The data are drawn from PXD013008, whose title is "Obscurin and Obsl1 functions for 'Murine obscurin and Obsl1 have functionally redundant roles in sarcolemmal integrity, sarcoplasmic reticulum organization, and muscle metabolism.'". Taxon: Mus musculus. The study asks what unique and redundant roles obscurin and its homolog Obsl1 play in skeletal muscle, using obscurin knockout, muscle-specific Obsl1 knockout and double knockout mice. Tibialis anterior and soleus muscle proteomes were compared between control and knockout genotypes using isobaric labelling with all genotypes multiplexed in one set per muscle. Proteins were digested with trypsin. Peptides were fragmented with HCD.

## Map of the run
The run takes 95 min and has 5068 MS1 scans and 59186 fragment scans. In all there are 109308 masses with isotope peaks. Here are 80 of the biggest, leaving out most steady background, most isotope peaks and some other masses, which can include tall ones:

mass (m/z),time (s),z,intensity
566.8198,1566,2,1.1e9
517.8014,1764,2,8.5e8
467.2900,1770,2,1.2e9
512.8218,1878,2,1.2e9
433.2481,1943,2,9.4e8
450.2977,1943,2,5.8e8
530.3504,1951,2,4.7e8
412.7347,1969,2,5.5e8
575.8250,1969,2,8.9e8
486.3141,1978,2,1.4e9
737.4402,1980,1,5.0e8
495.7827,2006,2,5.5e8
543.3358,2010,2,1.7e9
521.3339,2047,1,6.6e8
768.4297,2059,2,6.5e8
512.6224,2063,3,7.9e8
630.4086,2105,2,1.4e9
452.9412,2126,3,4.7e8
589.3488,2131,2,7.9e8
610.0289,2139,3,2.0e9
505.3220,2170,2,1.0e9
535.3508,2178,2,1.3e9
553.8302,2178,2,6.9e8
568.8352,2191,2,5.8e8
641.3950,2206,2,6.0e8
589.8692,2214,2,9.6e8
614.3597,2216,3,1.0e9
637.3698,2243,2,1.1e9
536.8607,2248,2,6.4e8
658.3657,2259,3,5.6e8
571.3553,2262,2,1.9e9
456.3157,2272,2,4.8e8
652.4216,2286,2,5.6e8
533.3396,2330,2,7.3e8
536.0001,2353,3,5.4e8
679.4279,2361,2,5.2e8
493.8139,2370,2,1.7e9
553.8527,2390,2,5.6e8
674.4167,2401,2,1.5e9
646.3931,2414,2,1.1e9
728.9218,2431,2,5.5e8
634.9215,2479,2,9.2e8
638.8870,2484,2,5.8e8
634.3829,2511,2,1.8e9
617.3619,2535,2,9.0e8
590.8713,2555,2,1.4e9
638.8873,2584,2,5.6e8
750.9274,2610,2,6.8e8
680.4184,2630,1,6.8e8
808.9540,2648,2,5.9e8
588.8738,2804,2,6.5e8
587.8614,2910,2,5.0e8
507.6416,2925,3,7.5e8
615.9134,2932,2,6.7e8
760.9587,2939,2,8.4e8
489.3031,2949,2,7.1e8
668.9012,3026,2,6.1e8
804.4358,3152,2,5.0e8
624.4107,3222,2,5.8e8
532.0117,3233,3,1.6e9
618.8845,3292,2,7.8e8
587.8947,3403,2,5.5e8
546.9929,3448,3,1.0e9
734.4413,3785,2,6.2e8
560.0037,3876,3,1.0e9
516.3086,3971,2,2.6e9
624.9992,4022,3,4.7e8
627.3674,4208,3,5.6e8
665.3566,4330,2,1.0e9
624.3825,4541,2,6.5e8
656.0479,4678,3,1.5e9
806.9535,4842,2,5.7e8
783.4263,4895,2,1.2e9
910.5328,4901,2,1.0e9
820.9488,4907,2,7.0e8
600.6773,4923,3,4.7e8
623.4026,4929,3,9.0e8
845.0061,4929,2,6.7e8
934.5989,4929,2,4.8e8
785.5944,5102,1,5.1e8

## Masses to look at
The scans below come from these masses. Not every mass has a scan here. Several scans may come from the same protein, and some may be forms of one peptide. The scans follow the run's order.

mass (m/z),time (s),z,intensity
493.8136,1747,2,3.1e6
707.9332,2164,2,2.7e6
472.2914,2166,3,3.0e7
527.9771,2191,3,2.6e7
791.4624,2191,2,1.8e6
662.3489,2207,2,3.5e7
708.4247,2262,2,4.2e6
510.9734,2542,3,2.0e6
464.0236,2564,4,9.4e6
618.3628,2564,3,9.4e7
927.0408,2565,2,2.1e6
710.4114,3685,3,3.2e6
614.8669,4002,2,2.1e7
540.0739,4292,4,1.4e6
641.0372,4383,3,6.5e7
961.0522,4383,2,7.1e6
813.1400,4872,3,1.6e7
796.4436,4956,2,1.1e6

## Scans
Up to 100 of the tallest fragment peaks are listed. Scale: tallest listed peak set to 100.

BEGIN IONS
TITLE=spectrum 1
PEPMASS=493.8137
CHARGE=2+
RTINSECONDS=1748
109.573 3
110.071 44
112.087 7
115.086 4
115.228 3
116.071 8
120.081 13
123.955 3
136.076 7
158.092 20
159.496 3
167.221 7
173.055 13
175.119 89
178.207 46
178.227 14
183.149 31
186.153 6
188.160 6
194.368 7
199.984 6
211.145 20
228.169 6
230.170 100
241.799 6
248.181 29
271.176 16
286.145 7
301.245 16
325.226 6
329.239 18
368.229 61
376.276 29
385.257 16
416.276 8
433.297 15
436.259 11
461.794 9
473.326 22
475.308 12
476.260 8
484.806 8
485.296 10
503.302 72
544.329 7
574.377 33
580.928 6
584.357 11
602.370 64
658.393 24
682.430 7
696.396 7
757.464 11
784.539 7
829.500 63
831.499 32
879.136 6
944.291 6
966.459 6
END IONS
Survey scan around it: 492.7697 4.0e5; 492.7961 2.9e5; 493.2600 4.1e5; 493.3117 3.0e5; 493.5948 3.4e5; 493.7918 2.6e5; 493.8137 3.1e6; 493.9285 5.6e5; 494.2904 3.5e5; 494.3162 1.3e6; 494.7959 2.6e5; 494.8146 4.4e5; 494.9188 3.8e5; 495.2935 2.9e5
Best hit: (tmt)-VSSVPLR (fairly high, 90%)
Marked peaks:
m/z 112.087: R-NH3 immonium
m/z 158.092: y1-NH3
m/z 175.119: y1
m/z 230.170: whole tag
m/z 271.176: y2-NH3
m/z 301.245: a1
m/z 329.239: b1
m/z 368.229: y3-NH3
m/z 385.257: y3
m/z 416.276: b2
m/z 475.308: a3
m/z 484.806: prec-H2O^2
m/z 485.296: prec-NH3^2
m/z 503.302: b3
m/z 574.377: a4
m/z 584.357: b4-H2O
m/z 602.370: b4
m/z 658.393: y6

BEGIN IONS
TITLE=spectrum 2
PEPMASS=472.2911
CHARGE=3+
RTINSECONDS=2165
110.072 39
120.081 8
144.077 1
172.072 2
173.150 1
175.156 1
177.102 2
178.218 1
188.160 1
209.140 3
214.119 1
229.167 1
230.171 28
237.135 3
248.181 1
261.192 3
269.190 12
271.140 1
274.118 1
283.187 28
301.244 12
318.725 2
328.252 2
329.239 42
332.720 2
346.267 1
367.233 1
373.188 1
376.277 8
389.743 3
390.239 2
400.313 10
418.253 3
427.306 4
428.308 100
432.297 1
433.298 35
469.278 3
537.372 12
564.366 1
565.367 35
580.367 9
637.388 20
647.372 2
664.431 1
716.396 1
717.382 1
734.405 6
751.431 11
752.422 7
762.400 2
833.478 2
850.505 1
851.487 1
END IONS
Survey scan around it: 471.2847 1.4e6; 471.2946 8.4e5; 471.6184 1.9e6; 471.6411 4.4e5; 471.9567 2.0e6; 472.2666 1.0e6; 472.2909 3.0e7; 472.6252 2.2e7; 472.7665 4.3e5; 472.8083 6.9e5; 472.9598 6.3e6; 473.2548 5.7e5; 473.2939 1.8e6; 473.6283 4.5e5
Best hit: (tmt)-VVHVNGFGK(tmt) (high, 99%)
Marked peaks:
m/z 110.072: H immonium
m/z 120.081: F immonium
m/z 144.077: int(NG-CO)
m/z 172.072: int(NG)
m/z 209.140: int(VH-CO)
m/z 214.119: int(VN)
m/z 230.171: whole tag
m/z 237.135: int(VH)
m/z 271.140: int(VNG)
m/z 283.187: b3^2
m/z 301.244: a1
m/z 329.239: b1
m/z 332.720: b4^2
m/z 376.277: y1
m/z 389.743: b5^2
m/z 400.313: a2
m/z 418.253: b6^2
m/z 428.308: b2
m/z 433.298: y2
m/z 537.372: a3
m/z 565.367: b3
m/z 580.367: y3
m/z 637.388: y4
m/z 664.431: b4
m/z 734.405: y5-NH3
m/z 751.431: y5
m/z 833.478: y6-NH3
m/z 850.505: y6

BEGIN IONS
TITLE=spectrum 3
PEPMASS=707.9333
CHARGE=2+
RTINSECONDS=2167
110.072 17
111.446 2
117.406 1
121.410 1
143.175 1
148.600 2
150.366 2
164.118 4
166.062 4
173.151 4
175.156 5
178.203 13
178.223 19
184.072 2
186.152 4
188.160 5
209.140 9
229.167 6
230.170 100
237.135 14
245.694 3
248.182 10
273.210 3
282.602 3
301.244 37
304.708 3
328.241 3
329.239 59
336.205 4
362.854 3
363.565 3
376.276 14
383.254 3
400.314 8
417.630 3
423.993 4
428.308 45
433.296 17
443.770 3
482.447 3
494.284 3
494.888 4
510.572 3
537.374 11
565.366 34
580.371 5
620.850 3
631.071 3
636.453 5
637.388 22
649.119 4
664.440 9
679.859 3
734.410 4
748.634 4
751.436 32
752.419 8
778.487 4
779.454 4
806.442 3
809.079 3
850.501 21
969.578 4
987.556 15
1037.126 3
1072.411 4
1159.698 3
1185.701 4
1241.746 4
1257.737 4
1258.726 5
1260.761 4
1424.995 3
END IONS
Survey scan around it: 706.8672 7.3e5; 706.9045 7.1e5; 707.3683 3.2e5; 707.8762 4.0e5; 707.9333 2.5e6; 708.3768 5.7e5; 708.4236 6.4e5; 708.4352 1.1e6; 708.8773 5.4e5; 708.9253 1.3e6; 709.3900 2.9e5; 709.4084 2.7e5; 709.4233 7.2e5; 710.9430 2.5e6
The same neutral mass as scan 2, in a different charge state and at about the same time. Recurring here: scan 2's b3, b4, y1, y2, y3, y4, y5 and y6.
Best hit: (tmt)-VVHVNGFGK(tmt) (high, 99%)
Marked peaks:
m/z 110.072: H immonium
m/z 209.140: int(VH-CO)
m/z 230.170: whole tag
m/z 237.135: int(VH)
m/z 301.244: a1
m/z 329.239: b1
m/z 336.205: int(VHV)
m/z 376.276: y1
m/z 400.314: a2
m/z 428.308: b2
m/z 433.296: y2
m/z 494.284: y7^2
m/z 537.374: a3
m/z 565.366: b3
m/z 580.371: y3
m/z 637.388: y4
m/z 664.440: b4
m/z 734.410: y5-NH3
m/z 751.436: y5
m/z 850.501: y6
m/z 987.556: y7

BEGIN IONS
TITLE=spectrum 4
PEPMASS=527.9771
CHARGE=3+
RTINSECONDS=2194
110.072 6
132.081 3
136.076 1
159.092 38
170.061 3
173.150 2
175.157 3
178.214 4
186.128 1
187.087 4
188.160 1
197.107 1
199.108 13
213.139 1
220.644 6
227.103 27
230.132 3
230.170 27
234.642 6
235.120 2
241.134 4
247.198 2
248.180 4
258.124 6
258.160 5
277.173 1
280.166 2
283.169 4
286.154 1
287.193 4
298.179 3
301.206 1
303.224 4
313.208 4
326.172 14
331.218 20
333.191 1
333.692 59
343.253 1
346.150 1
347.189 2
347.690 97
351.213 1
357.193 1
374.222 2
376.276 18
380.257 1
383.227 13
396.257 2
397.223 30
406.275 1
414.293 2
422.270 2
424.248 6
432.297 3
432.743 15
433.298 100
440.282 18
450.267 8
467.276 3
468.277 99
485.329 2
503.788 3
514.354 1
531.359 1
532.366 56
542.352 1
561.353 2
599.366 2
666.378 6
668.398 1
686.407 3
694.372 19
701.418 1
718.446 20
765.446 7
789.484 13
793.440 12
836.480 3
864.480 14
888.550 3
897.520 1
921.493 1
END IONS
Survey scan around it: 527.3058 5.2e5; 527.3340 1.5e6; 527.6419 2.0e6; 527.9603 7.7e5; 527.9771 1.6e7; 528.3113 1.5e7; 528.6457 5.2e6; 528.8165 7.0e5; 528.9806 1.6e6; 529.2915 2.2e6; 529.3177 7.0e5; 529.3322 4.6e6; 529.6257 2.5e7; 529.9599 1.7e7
Best hit: (tmt)-THPEVAWVGK(tmt) (high, 99%)
Marked peaks:
m/z 110.072: H immonium
m/z 159.092: W immonium
m/z 199.108: int(PE-CO)
m/z 227.103: int(PE)
m/z 230.170: whole tag
m/z 234.642: b2^2
m/z 235.120: int(HP)
m/z 258.124: int(AW)
m/z 258.160: int(WV-CO)
m/z 283.169: b3^2
m/z 286.154: int(WV)
m/z 303.224: a1
m/z 326.172: int(PEV)
m/z 331.218: b1
m/z 347.690: b4^2
m/z 351.213: y4-NH3^2
m/z 357.193: int(VAW)
m/z 376.276: y1
m/z 397.223: b5^2
m/z 432.743: b6^2
m/z 433.298: y2
m/z 440.282: a2
m/z 450.267: b2-H2O
m/z 468.277: b2
m/z 514.354: y3-H2O
m/z 532.366: y3
m/z 666.378: a4
m/z 694.372: b4
m/z 701.418: y4-NH3
m/z 718.446: y4
m/z 765.446: a5
m/z 789.484: y5
m/z 793.440: b5
m/z 836.480: a6
m/z 864.480: b6
m/z 888.550: y6

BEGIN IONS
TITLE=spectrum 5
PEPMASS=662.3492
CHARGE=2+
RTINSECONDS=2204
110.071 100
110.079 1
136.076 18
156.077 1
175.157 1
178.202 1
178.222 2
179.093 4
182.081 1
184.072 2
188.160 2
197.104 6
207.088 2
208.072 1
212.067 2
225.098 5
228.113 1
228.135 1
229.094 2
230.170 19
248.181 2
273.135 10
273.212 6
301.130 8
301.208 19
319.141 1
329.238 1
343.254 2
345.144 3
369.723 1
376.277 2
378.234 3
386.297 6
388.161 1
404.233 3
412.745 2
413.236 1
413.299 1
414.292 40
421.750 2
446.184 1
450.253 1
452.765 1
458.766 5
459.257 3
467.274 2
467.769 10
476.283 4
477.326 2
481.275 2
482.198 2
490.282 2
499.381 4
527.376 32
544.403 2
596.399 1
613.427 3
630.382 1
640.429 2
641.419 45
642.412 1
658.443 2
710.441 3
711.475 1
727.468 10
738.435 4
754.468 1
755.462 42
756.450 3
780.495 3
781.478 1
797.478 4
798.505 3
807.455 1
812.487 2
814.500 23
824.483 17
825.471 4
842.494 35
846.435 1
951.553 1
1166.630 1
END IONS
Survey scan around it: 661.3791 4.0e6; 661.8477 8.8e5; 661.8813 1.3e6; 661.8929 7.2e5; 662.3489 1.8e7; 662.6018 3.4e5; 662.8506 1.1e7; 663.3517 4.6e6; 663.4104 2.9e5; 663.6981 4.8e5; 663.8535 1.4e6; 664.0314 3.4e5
Best hit: (tmt)-ALLNNSHYY (high, 99%)
Marked peaks:
m/z 110.071: H immonium
m/z 136.076: Y immonium
m/z 182.081: y1
m/z 197.104: int(SH-CO)
m/z 207.088: int(SH-H2O)
m/z 225.098: int(SH)
m/z 228.135: int(LN)
m/z 229.094: int(NN)
m/z 230.170: whole tag
m/z 273.135: int(HY-CO)
m/z 273.212: a1
m/z 301.130: int(HY)
m/z 301.208: b1
m/z 345.144: y2
m/z 386.297: a2
m/z 388.161: int(SHY)
m/z 414.292: b2
m/z 481.275: b7-H2O^2
m/z 490.282: b7^2
m/z 499.381: a3
m/z 527.376: b3
m/z 613.427: a4
m/z 641.419: b4
m/z 727.468: a5
m/z 738.435: b5-NH3
m/z 755.462: b5
m/z 814.500: a6
m/z 824.483: b6-H2O
m/z 825.471: b6-NH3
m/z 842.494: b6

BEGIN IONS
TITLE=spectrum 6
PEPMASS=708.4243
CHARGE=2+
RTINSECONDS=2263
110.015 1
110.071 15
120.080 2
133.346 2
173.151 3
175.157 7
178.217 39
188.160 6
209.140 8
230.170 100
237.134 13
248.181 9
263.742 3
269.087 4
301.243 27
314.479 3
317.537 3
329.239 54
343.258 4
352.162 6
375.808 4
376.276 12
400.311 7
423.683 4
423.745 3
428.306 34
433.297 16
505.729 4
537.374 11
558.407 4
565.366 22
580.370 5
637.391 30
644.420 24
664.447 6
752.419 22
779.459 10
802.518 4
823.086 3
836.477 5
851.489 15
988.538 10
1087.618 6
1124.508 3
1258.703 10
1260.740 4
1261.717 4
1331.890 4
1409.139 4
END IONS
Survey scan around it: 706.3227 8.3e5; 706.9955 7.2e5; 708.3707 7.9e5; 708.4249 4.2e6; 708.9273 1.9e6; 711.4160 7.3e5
Against scan 3, the neutral mass is about 0.98 Da heavier. Recurring here: that scan's b1, b2, b3, b4, y1, y2, y3 and y4. Moved by the same mass: scan 3's y5 to 752.419, y6 to 851.489, y7 to 988.538.
Best hit: (tmt)-VVHVN(deam)GFGK(tmt) (high, 99%)
Marked peaks:
m/z 110.071: H immonium
m/z 120.080: F immonium
m/z 209.140: int(VH-CO)
m/z 230.170: whole tag
m/z 237.134: int(VH)
m/z 301.243: a1
m/z 329.239: b1
m/z 352.162: int(HVN(deam))
m/z 376.276: y1
m/z 400.311: a2
m/z 428.306: b2
m/z 433.297: y2
m/z 537.374: a3
m/z 565.366: b3
m/z 580.370: y3
m/z 637.391: y4
m/z 664.447: b4
m/z 752.419: y5
m/z 779.459: b5
m/z 836.477: b6
m/z 851.489: y6
m/z 988.538: y7
m/z 1087.618: y8

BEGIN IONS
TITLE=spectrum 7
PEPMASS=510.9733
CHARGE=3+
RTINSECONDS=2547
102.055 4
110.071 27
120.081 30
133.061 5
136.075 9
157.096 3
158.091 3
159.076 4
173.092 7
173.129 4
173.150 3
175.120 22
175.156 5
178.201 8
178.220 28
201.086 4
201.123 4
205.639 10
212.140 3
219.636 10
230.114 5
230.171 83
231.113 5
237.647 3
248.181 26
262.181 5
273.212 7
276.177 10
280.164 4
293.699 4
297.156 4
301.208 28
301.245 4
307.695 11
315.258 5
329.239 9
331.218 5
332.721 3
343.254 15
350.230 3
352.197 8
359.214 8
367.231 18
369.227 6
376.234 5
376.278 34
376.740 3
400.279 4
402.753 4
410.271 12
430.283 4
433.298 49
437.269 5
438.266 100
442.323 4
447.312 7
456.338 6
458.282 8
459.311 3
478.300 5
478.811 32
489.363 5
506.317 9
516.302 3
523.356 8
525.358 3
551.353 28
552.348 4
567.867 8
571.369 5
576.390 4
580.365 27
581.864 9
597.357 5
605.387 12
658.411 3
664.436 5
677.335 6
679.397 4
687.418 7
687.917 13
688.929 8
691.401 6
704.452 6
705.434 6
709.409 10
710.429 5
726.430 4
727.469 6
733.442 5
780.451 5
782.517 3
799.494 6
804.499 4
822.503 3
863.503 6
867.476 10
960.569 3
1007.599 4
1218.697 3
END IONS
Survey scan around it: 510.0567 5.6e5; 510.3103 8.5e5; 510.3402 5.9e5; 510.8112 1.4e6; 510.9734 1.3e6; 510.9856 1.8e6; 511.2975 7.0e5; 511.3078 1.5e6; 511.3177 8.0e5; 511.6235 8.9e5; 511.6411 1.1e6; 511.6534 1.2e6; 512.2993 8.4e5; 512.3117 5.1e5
Best hit: (tmt)-AHILSAEFGK(tmt) (high, 99%)
Marked peaks:
m/z 102.055: E immonium
m/z 110.071: H immonium
m/z 120.081: F immonium
m/z 159.076: int(SA)
m/z 173.092: int(AE-CO)
m/z 173.129: int(LS-CO)
m/z 201.086: int(AE)
m/z 201.123: int(LS)
m/z 219.636: b2^2
m/z 230.171: whole tag
m/z 273.212: a1
m/z 276.177: b3^2
m/z 301.208: b1
m/z 332.721: b4^2
m/z 367.231: b5-H2O^2
m/z 376.234: b5^2
m/z 376.278: y1
m/z 402.753: b6-H2O^2
m/z 410.271: a2
m/z 433.298: y2
m/z 438.266: b2
m/z 523.356: a3
m/z 551.353: b3
m/z 580.365: y3
m/z 664.436: b4
m/z 691.401: y4-H2O
m/z 709.409: y4
m/z 780.451: y5
m/z 804.499: b6-H2O
m/z 822.503: b6
m/z 867.476: y6

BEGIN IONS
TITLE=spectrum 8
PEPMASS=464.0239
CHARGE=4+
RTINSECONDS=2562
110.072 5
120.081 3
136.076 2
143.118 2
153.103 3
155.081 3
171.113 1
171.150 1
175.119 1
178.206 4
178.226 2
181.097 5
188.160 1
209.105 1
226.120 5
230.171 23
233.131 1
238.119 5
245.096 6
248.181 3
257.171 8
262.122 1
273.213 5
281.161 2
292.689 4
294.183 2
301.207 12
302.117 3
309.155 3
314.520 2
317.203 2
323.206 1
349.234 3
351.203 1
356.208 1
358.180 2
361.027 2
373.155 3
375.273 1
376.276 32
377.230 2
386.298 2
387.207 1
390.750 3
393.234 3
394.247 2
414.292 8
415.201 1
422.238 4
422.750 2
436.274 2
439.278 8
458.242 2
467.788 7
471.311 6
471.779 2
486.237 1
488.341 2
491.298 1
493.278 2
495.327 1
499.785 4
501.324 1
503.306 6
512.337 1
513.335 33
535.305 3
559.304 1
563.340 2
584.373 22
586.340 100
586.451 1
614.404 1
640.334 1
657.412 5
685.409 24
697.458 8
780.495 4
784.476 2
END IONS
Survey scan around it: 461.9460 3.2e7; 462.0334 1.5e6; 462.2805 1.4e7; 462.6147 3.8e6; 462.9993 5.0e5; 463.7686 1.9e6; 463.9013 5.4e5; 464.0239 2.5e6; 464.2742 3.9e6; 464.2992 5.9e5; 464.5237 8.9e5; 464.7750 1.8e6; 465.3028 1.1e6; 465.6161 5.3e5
Best hit: (tmt)-AIGDVVAGPM(ox)LAHK(tmt) (high, 98%)
Marked peaks:
m/z 110.072: H immonium
m/z 143.118: int(IG-CO)
m/z 155.081: int(GP)
m/z 171.113: int(IG)
m/z 209.105: int(AH)
m/z 226.120: int(AGP)
m/z 230.171: whole tag
m/z 245.096: int(PM(ox))
m/z 257.171: y2^2
m/z 273.213: a1
m/z 292.689: y3^2
m/z 301.207: b1
m/z 302.117: int(GPM(ox))
m/z 314.520: y6^3
m/z 349.234: y4^2
m/z 358.180: int(PM(ox)L)
m/z 373.155: int(AGPM(ox))
m/z 376.276: y1
m/z 386.298: a2
m/z 390.750: y5-CH4SO^2
m/z 414.292: b2
m/z 415.201: int(GPM(ox)L)
m/z 422.750: y5^2
m/z 467.788: y7-CH4SO^2
m/z 471.311: b3
m/z 495.327: y2-H2O
m/z 499.785: y7^2
m/z 503.306: y8-CH4SO^2
m/z 513.335: y2
m/z 535.305: y8^2
m/z 584.373: y3
m/z 586.340: b4
m/z 657.412: a5
m/z 685.409: b5
m/z 697.458: y4
m/z 780.495: y5-CH4SO
m/z 784.476: b6

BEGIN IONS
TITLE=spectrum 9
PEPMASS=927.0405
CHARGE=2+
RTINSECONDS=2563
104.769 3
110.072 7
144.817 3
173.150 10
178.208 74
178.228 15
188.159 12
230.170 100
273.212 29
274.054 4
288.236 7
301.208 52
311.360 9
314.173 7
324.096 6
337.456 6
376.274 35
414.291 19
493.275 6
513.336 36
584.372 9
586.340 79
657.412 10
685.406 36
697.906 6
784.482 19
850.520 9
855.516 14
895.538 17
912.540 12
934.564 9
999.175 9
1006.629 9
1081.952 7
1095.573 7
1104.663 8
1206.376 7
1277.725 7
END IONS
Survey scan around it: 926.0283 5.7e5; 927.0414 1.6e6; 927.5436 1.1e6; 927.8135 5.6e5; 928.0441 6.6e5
The same neutral mass as scan 8, at another charge and at about the same time. Recurring here: scan 8's b1, b2, b4, b5, b6, y1, y2 and y3.
Best hit: (tmt)-AIGDVVAGPM(ox)LAHK(tmt) (fairly high, 95%)
Marked peaks:
m/z 110.072: H immonium
m/z 230.170: whole tag
m/z 273.212: a1
m/z 301.208: b1
m/z 314.173: int(DVV)
m/z 376.274: y1
m/z 414.291: b2
m/z 513.336: y2
m/z 584.372: y3
m/z 586.340: b4
m/z 657.412: a5
m/z 685.406: b5
m/z 784.482: b6
m/z 855.516: b7
m/z 912.540: b8
m/z 934.564: y7-CH4SO

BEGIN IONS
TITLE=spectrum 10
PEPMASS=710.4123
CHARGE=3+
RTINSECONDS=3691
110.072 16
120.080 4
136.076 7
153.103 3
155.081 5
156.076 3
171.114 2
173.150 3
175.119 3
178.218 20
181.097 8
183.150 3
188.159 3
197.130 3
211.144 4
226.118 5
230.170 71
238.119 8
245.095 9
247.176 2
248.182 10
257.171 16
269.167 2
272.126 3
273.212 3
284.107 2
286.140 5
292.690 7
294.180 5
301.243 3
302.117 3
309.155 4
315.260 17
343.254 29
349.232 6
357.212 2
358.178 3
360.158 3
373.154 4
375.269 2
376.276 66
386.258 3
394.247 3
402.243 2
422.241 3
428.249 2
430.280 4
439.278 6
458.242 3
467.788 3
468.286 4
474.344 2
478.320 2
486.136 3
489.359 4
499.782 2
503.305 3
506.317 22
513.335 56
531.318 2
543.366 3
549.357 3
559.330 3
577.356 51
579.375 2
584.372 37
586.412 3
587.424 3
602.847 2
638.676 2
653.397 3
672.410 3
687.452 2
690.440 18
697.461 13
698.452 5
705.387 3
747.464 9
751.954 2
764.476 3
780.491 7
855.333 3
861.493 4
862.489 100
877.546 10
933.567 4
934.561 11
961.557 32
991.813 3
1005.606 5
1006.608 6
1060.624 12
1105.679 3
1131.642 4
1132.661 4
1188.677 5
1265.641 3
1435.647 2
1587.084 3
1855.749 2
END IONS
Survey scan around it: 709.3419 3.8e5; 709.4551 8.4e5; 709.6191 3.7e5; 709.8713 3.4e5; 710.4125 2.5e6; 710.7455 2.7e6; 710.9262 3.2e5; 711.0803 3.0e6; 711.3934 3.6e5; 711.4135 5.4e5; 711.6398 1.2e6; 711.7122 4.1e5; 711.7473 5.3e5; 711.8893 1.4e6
Against scan 8, the neutral mass is about 276.15 Da heavier. Shared peaks include scan 8's y1, y2, y2^2, y3, y3^2, y4, y4^2 and y7^2. Moved by the same mass: scan 8's b1 to 577.356 (b3 here), b2 to 690.440 (b4 here), b3 to 747.464 (b5 here), b4 to 862.489 (b6 here), b5 to 961.557 (b7 here).
Best hit: (tmt)-IYAIGDVVAGPM(ox)LAHK(tmt) (fairly high, 90%); (tmt)-IYAIGDVVAGP(ox)MLAHK(tmt) (very low, 5%)
Same sequence; the site is what is uncertain.
Marked peaks for the leading candidate:
m/z 110.072: H immonium
m/z 136.076: Y immonium
m/z 155.081: int(GP)
m/z 171.114: int(IG)
m/z 226.118: int(AGP)
m/z 230.170: whole tag
m/z 245.095: int(PM(ox))
m/z 257.171: y2^2
m/z 272.126: int(GDV)
m/z 286.140: int(IGD)
m/z 292.690: y3^2
m/z 302.117: int(GPM(ox))
m/z 315.260: a1
m/z 343.254: b1
m/z 349.232: y4^2
m/z 358.178: int(PM(ox)L)
m/z 373.154: int(AGPM(ox))
m/z 376.276: y1
m/z 467.788: y7-CH4SO^2
m/z 478.320: a2
m/z 499.782: y7^2
m/z 506.317: b2
m/z 513.335: y2
m/z 549.357: a3
m/z 577.356: b3
m/z 584.372: y3
m/z 690.440: b4
m/z 697.461: y4
m/z 747.464: b5
m/z 780.491: y5-CH4SO
m/z 862.489: b6
m/z 877.546: y6-CH4SO
m/z 933.567: a7
m/z 934.561: y7-CH4SO
m/z 961.557: b7
m/z 1005.606: y8-CH4SO
m/z 1006.608: y8-CH4SO M+1
m/z 1060.624: b8
m/z 1188.677: b10

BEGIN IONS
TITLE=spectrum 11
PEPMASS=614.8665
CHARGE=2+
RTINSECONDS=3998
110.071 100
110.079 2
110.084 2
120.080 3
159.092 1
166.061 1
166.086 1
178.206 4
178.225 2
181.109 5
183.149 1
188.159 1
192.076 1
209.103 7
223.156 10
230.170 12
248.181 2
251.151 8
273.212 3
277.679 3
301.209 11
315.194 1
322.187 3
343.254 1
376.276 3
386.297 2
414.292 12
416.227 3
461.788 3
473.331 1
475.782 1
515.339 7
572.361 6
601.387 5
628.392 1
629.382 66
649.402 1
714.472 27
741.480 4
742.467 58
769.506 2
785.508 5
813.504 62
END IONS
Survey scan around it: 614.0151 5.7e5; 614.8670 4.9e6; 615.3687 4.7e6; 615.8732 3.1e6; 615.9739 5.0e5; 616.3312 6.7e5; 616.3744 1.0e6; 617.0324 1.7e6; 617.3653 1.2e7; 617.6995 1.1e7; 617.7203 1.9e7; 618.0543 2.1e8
Best hit: (tmt)-ALTGGIAHLF (high, 99%)
Marked peaks:
m/z 110.071: H immonium
m/z 120.080: F immonium
m/z 166.086: y1
m/z 181.109: int(AH-CO)
m/z 209.103: int(AH)
m/z 223.156: int(HL-CO)
m/z 230.170: whole tag
m/z 251.151: int(HL)
m/z 273.212: a1
m/z 301.209: b1
m/z 322.187: int(IAH)
m/z 386.297: a2
m/z 414.292: b2
m/z 416.227: y3
m/z 475.782: b8^2
m/z 515.339: b3
m/z 572.361: b4
m/z 601.387: a5
m/z 629.382: b5
m/z 714.472: a6
m/z 742.467: b6
m/z 785.508: a7
m/z 813.504: b7

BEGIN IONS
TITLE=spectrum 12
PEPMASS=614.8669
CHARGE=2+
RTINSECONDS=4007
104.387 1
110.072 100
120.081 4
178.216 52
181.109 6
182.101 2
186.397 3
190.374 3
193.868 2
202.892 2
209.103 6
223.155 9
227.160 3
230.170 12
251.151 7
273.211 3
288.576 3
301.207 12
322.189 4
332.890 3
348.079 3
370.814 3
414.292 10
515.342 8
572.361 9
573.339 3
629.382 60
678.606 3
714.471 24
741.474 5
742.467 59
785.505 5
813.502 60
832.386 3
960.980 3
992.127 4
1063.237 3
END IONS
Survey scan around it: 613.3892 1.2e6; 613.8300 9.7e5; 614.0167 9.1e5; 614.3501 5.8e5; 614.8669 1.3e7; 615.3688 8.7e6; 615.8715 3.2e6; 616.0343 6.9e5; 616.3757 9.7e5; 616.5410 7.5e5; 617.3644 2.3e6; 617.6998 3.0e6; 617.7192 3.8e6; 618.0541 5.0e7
Same precursor as scan 11 and at about the same time. The peaks in common include that scan's b1, b2, b3, b4, b5, b6 and b7.
Best hit: (tmt)-ALTGGIAHLF (high, 98%)
Marked peaks:
m/z 110.072: H immonium
m/z 120.081: F immonium
m/z 181.109: int(AH-CO)
m/z 209.103: int(AH)
m/z 223.155: int(HL-CO)
m/z 230.170: whole tag
m/z 251.151: int(HL)
m/z 273.211: a1
m/z 301.207: b1
m/z 322.189: int(IAH)
m/z 414.292: b2
m/z 515.342: b3
m/z 572.361: b4
m/z 629.382: b5
m/z 714.471: a6
m/z 742.467: b6
m/z 785.505: a7
m/z 813.502: b7

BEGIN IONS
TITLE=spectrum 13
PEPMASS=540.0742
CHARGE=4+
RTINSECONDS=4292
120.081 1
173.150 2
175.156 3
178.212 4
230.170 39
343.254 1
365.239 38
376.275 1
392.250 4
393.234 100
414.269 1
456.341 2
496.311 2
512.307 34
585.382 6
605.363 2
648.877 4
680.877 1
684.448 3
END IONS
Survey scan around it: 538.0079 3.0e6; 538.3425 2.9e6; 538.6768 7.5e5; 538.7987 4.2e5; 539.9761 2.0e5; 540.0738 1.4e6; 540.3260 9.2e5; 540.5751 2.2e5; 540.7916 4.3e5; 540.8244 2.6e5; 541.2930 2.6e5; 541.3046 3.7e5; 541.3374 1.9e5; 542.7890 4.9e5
Best hit: (tmt)-LLEVLSGEM(ox)LPRPTK(tmt) (fairly high, 90%)
Marked peaks:
m/z 230.170: whole tag
m/z 343.254: b1
m/z 376.275: y1
m/z 414.269: y5^2
m/z 456.341: b2
m/z 585.382: b3
m/z 648.877: y10-CH4SO^2
m/z 680.877: y10^2
m/z 684.448: b4

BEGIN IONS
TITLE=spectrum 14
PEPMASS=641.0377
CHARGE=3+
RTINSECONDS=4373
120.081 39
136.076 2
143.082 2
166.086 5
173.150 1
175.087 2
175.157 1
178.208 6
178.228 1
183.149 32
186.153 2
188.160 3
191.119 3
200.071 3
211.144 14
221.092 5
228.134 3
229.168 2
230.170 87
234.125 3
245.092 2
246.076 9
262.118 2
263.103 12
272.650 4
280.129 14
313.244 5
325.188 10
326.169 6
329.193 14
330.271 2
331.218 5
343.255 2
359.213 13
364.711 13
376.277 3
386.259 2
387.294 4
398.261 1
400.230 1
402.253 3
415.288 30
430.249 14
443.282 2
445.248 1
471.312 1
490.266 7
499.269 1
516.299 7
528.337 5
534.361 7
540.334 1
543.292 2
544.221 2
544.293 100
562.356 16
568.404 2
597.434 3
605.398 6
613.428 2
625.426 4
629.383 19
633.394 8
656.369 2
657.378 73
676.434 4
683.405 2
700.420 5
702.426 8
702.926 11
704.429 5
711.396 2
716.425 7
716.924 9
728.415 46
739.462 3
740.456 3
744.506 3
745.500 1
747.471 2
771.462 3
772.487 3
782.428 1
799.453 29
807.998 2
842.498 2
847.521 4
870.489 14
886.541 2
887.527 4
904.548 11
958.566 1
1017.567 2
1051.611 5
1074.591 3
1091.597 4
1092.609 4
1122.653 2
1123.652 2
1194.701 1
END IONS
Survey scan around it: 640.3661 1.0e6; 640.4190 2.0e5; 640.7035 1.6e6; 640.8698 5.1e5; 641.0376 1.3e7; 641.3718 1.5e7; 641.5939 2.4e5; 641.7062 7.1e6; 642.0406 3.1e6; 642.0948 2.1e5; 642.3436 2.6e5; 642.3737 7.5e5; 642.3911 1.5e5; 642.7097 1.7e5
Best hit: (tmt)-EANLAAAFGK(tmt)PINF (high, 99%)
Marked peaks:
m/z 120.081: F immonium
m/z 143.082: int(AA)
m/z 166.086: y1
m/z 183.149: int(PI-CO)
m/z 211.144: int(PI)
m/z 228.134: int(NL)
m/z 230.170: whole tag
m/z 262.118: y2-H2O
m/z 263.103: y2-NH3
m/z 280.129: y2
m/z 325.188: int(PIN)
m/z 331.218: a1
m/z 359.213: b1
m/z 387.294: int(GK(tmt)-CO)
m/z 402.253: a2
m/z 415.288: int(GK(tmt))
m/z 430.249: b2
m/z 490.266: y4
m/z 516.299: a3
m/z 544.293: b3
m/z 562.356: int(FGK(tmt))
m/z 568.404: int(K(tmt)PI)
m/z 625.426: int(GK(tmt)PI)
m/z 629.383: a4
m/z 633.394: int(AFGK(tmt))
m/z 657.378: b4
m/z 700.420: a5
m/z 716.425: b10^2
m/z 716.924: b10^2 M+1
m/z 728.415: b5
m/z 771.462: a6
m/z 782.428: b6-NH3
m/z 799.453: b6
m/z 842.498: a7
m/z 847.521: y5
m/z 870.489: b7
m/z 887.527: y6-NH3
m/z 904.548: y6
m/z 1017.567: b8
m/z 1051.611: y7
m/z 1122.653: y8
m/z 1123.652: y8 M+1

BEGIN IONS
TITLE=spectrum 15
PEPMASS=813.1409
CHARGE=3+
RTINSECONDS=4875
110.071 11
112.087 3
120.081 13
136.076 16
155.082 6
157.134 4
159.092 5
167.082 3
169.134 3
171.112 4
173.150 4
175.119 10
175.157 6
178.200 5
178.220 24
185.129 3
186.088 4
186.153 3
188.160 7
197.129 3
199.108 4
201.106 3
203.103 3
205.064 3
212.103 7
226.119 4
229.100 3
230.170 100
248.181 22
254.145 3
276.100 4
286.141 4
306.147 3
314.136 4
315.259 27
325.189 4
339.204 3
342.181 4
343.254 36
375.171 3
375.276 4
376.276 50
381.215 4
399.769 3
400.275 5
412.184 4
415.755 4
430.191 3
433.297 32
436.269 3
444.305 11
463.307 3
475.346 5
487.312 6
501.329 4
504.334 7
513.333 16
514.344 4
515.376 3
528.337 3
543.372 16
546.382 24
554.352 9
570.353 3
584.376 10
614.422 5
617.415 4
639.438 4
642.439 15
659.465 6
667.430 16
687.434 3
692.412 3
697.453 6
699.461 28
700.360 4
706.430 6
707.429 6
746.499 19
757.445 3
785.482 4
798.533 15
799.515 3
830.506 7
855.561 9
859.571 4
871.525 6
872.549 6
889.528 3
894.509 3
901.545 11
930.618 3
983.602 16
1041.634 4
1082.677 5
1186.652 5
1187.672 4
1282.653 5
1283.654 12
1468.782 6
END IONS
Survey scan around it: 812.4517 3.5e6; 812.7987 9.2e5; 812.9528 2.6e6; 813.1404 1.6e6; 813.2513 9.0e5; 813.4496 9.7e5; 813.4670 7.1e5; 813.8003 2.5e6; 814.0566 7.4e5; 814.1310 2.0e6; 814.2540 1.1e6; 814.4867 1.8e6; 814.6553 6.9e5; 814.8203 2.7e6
Relative to scan 10, this peptide measures about 308.19 Da heavier. The peaks in common include scan 10's b1, y1, y2, y3 and y4.
Best hit: (tmt)-IPNIYAIGDVVAGPMLAHK(tmt) (high, 99%)
Marked peaks:
m/z 110.071: H immonium
m/z 136.076: Y immonium
m/z 226.119: int(AGP)
m/z 230.170: whole tag
m/z 286.141: int(IGD)
m/z 315.259: a1
m/z 325.189: int(PNI)
m/z 343.254: b1
m/z 376.276: y1
m/z 513.333: y2
m/z 554.352: b3
m/z 584.376: y3
m/z 639.438: a4
m/z 667.430: b4
m/z 697.453: y4
m/z 830.506: b5
m/z 901.545: b6
m/z 1186.652: b9

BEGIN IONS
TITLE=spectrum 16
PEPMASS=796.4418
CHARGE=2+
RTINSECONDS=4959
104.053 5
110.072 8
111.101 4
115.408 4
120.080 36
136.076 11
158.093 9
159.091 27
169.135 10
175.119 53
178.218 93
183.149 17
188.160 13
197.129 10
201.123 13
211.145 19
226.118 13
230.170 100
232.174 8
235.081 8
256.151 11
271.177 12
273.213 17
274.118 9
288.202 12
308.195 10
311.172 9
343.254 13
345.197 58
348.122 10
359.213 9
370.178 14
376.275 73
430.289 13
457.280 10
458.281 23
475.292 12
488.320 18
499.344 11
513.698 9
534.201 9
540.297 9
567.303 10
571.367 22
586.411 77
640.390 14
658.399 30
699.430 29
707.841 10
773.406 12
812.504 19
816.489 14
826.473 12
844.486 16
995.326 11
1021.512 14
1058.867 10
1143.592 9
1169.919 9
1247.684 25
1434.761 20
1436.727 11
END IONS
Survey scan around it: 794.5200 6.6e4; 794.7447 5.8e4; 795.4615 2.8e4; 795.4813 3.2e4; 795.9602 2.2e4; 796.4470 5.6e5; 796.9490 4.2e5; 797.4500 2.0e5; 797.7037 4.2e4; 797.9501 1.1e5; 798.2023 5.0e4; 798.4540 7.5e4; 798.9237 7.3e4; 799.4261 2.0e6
Best hit: (tmt)-DLLSWMESIIR (high, 99%)
Marked peaks:
m/z 104.053: M immonium
m/z 158.093: y1-NH3
m/z 159.091: W immonium
m/z 175.119: y1
m/z 230.170: whole tag
m/z 271.177: y2-NH3
m/z 288.202: y2
m/z 345.197: b1
m/z 348.122: int(MES)
m/z 430.289: a2
m/z 458.281: b2
m/z 488.320: y4
m/z 534.201: int(SWME)
m/z 571.367: b3
m/z 640.390: b4-H2O
m/z 658.399: b4
m/z 826.473: b5-H2O
m/z 844.486: b5
m/z 1021.512: y8
m/z 1247.684: y10

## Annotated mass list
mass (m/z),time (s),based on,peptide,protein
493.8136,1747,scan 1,(tmt)-VSSVPLR,Dld
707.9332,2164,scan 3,(tmt)-VVHVNGFGK(tmt),Dld
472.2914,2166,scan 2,(tmt)-VVHVNGFGK(tmt),Dld
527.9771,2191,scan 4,(tmt)-THPEVAWVGK(tmt),Dld
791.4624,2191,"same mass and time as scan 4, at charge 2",(tmt)-THPEVAWVGK(tmt),Dld
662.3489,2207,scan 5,(tmt)-ALLNNSHYY,Dld
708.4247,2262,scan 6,(tmt)-VVHVN(deam)GFGK(tmt),Dld
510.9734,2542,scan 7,(tmt)-AHILSAEFGK(tmt),Sptb
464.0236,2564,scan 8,(tmt)-AIGDVVAGPM(ox)LAHK(tmt),Dld
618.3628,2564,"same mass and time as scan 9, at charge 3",(tmt)-AIGDVVAGPM(ox)LAHK(tmt),Dld
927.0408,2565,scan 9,(tmt)-AIGDVVAGPM(ox)LAHK(tmt),Dld
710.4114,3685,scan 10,(tmt)-IYAIGDVVAGPM(ox)LAHK(tmt) (site uncertain),Dld
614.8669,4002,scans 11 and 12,(tmt)-ALTGGIAHLF,Dld
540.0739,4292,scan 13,(tmt)-LLEVLSGEM(ox)LPRPTK(tmt),Sptb
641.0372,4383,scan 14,(tmt)-EANLAAAFGK(tmt)PINF,Dld
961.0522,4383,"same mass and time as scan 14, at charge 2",(tmt)-EANLAAAFGK(tmt)PINF,Dld
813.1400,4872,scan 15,(tmt)-IPNIYAIGDVVAGPMLAHK(tmt),Dld
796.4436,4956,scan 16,(tmt)-DLLSWMESIIR,Sptb

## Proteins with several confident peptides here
- Scans 1, 2, 3, 4, 5, 6, 8, 9, 10, 11, 12, 14 and 15: 9 peptides of Dihydrolipoyl dehydrogenase, mitochondrial (Dld, O08749). These scans cover residues 27-33, 90-98, 133-142, 147-155, 347-365, 395-404 and 496-509 of its 509 residues.
- Scans 7, 13 and 16: 3 peptides of Spectrin beta chain, erythrocytic (Sptb, P15508). These scans cover residues 91-105, 541-550 and 1905-1915 of its 2128 residues.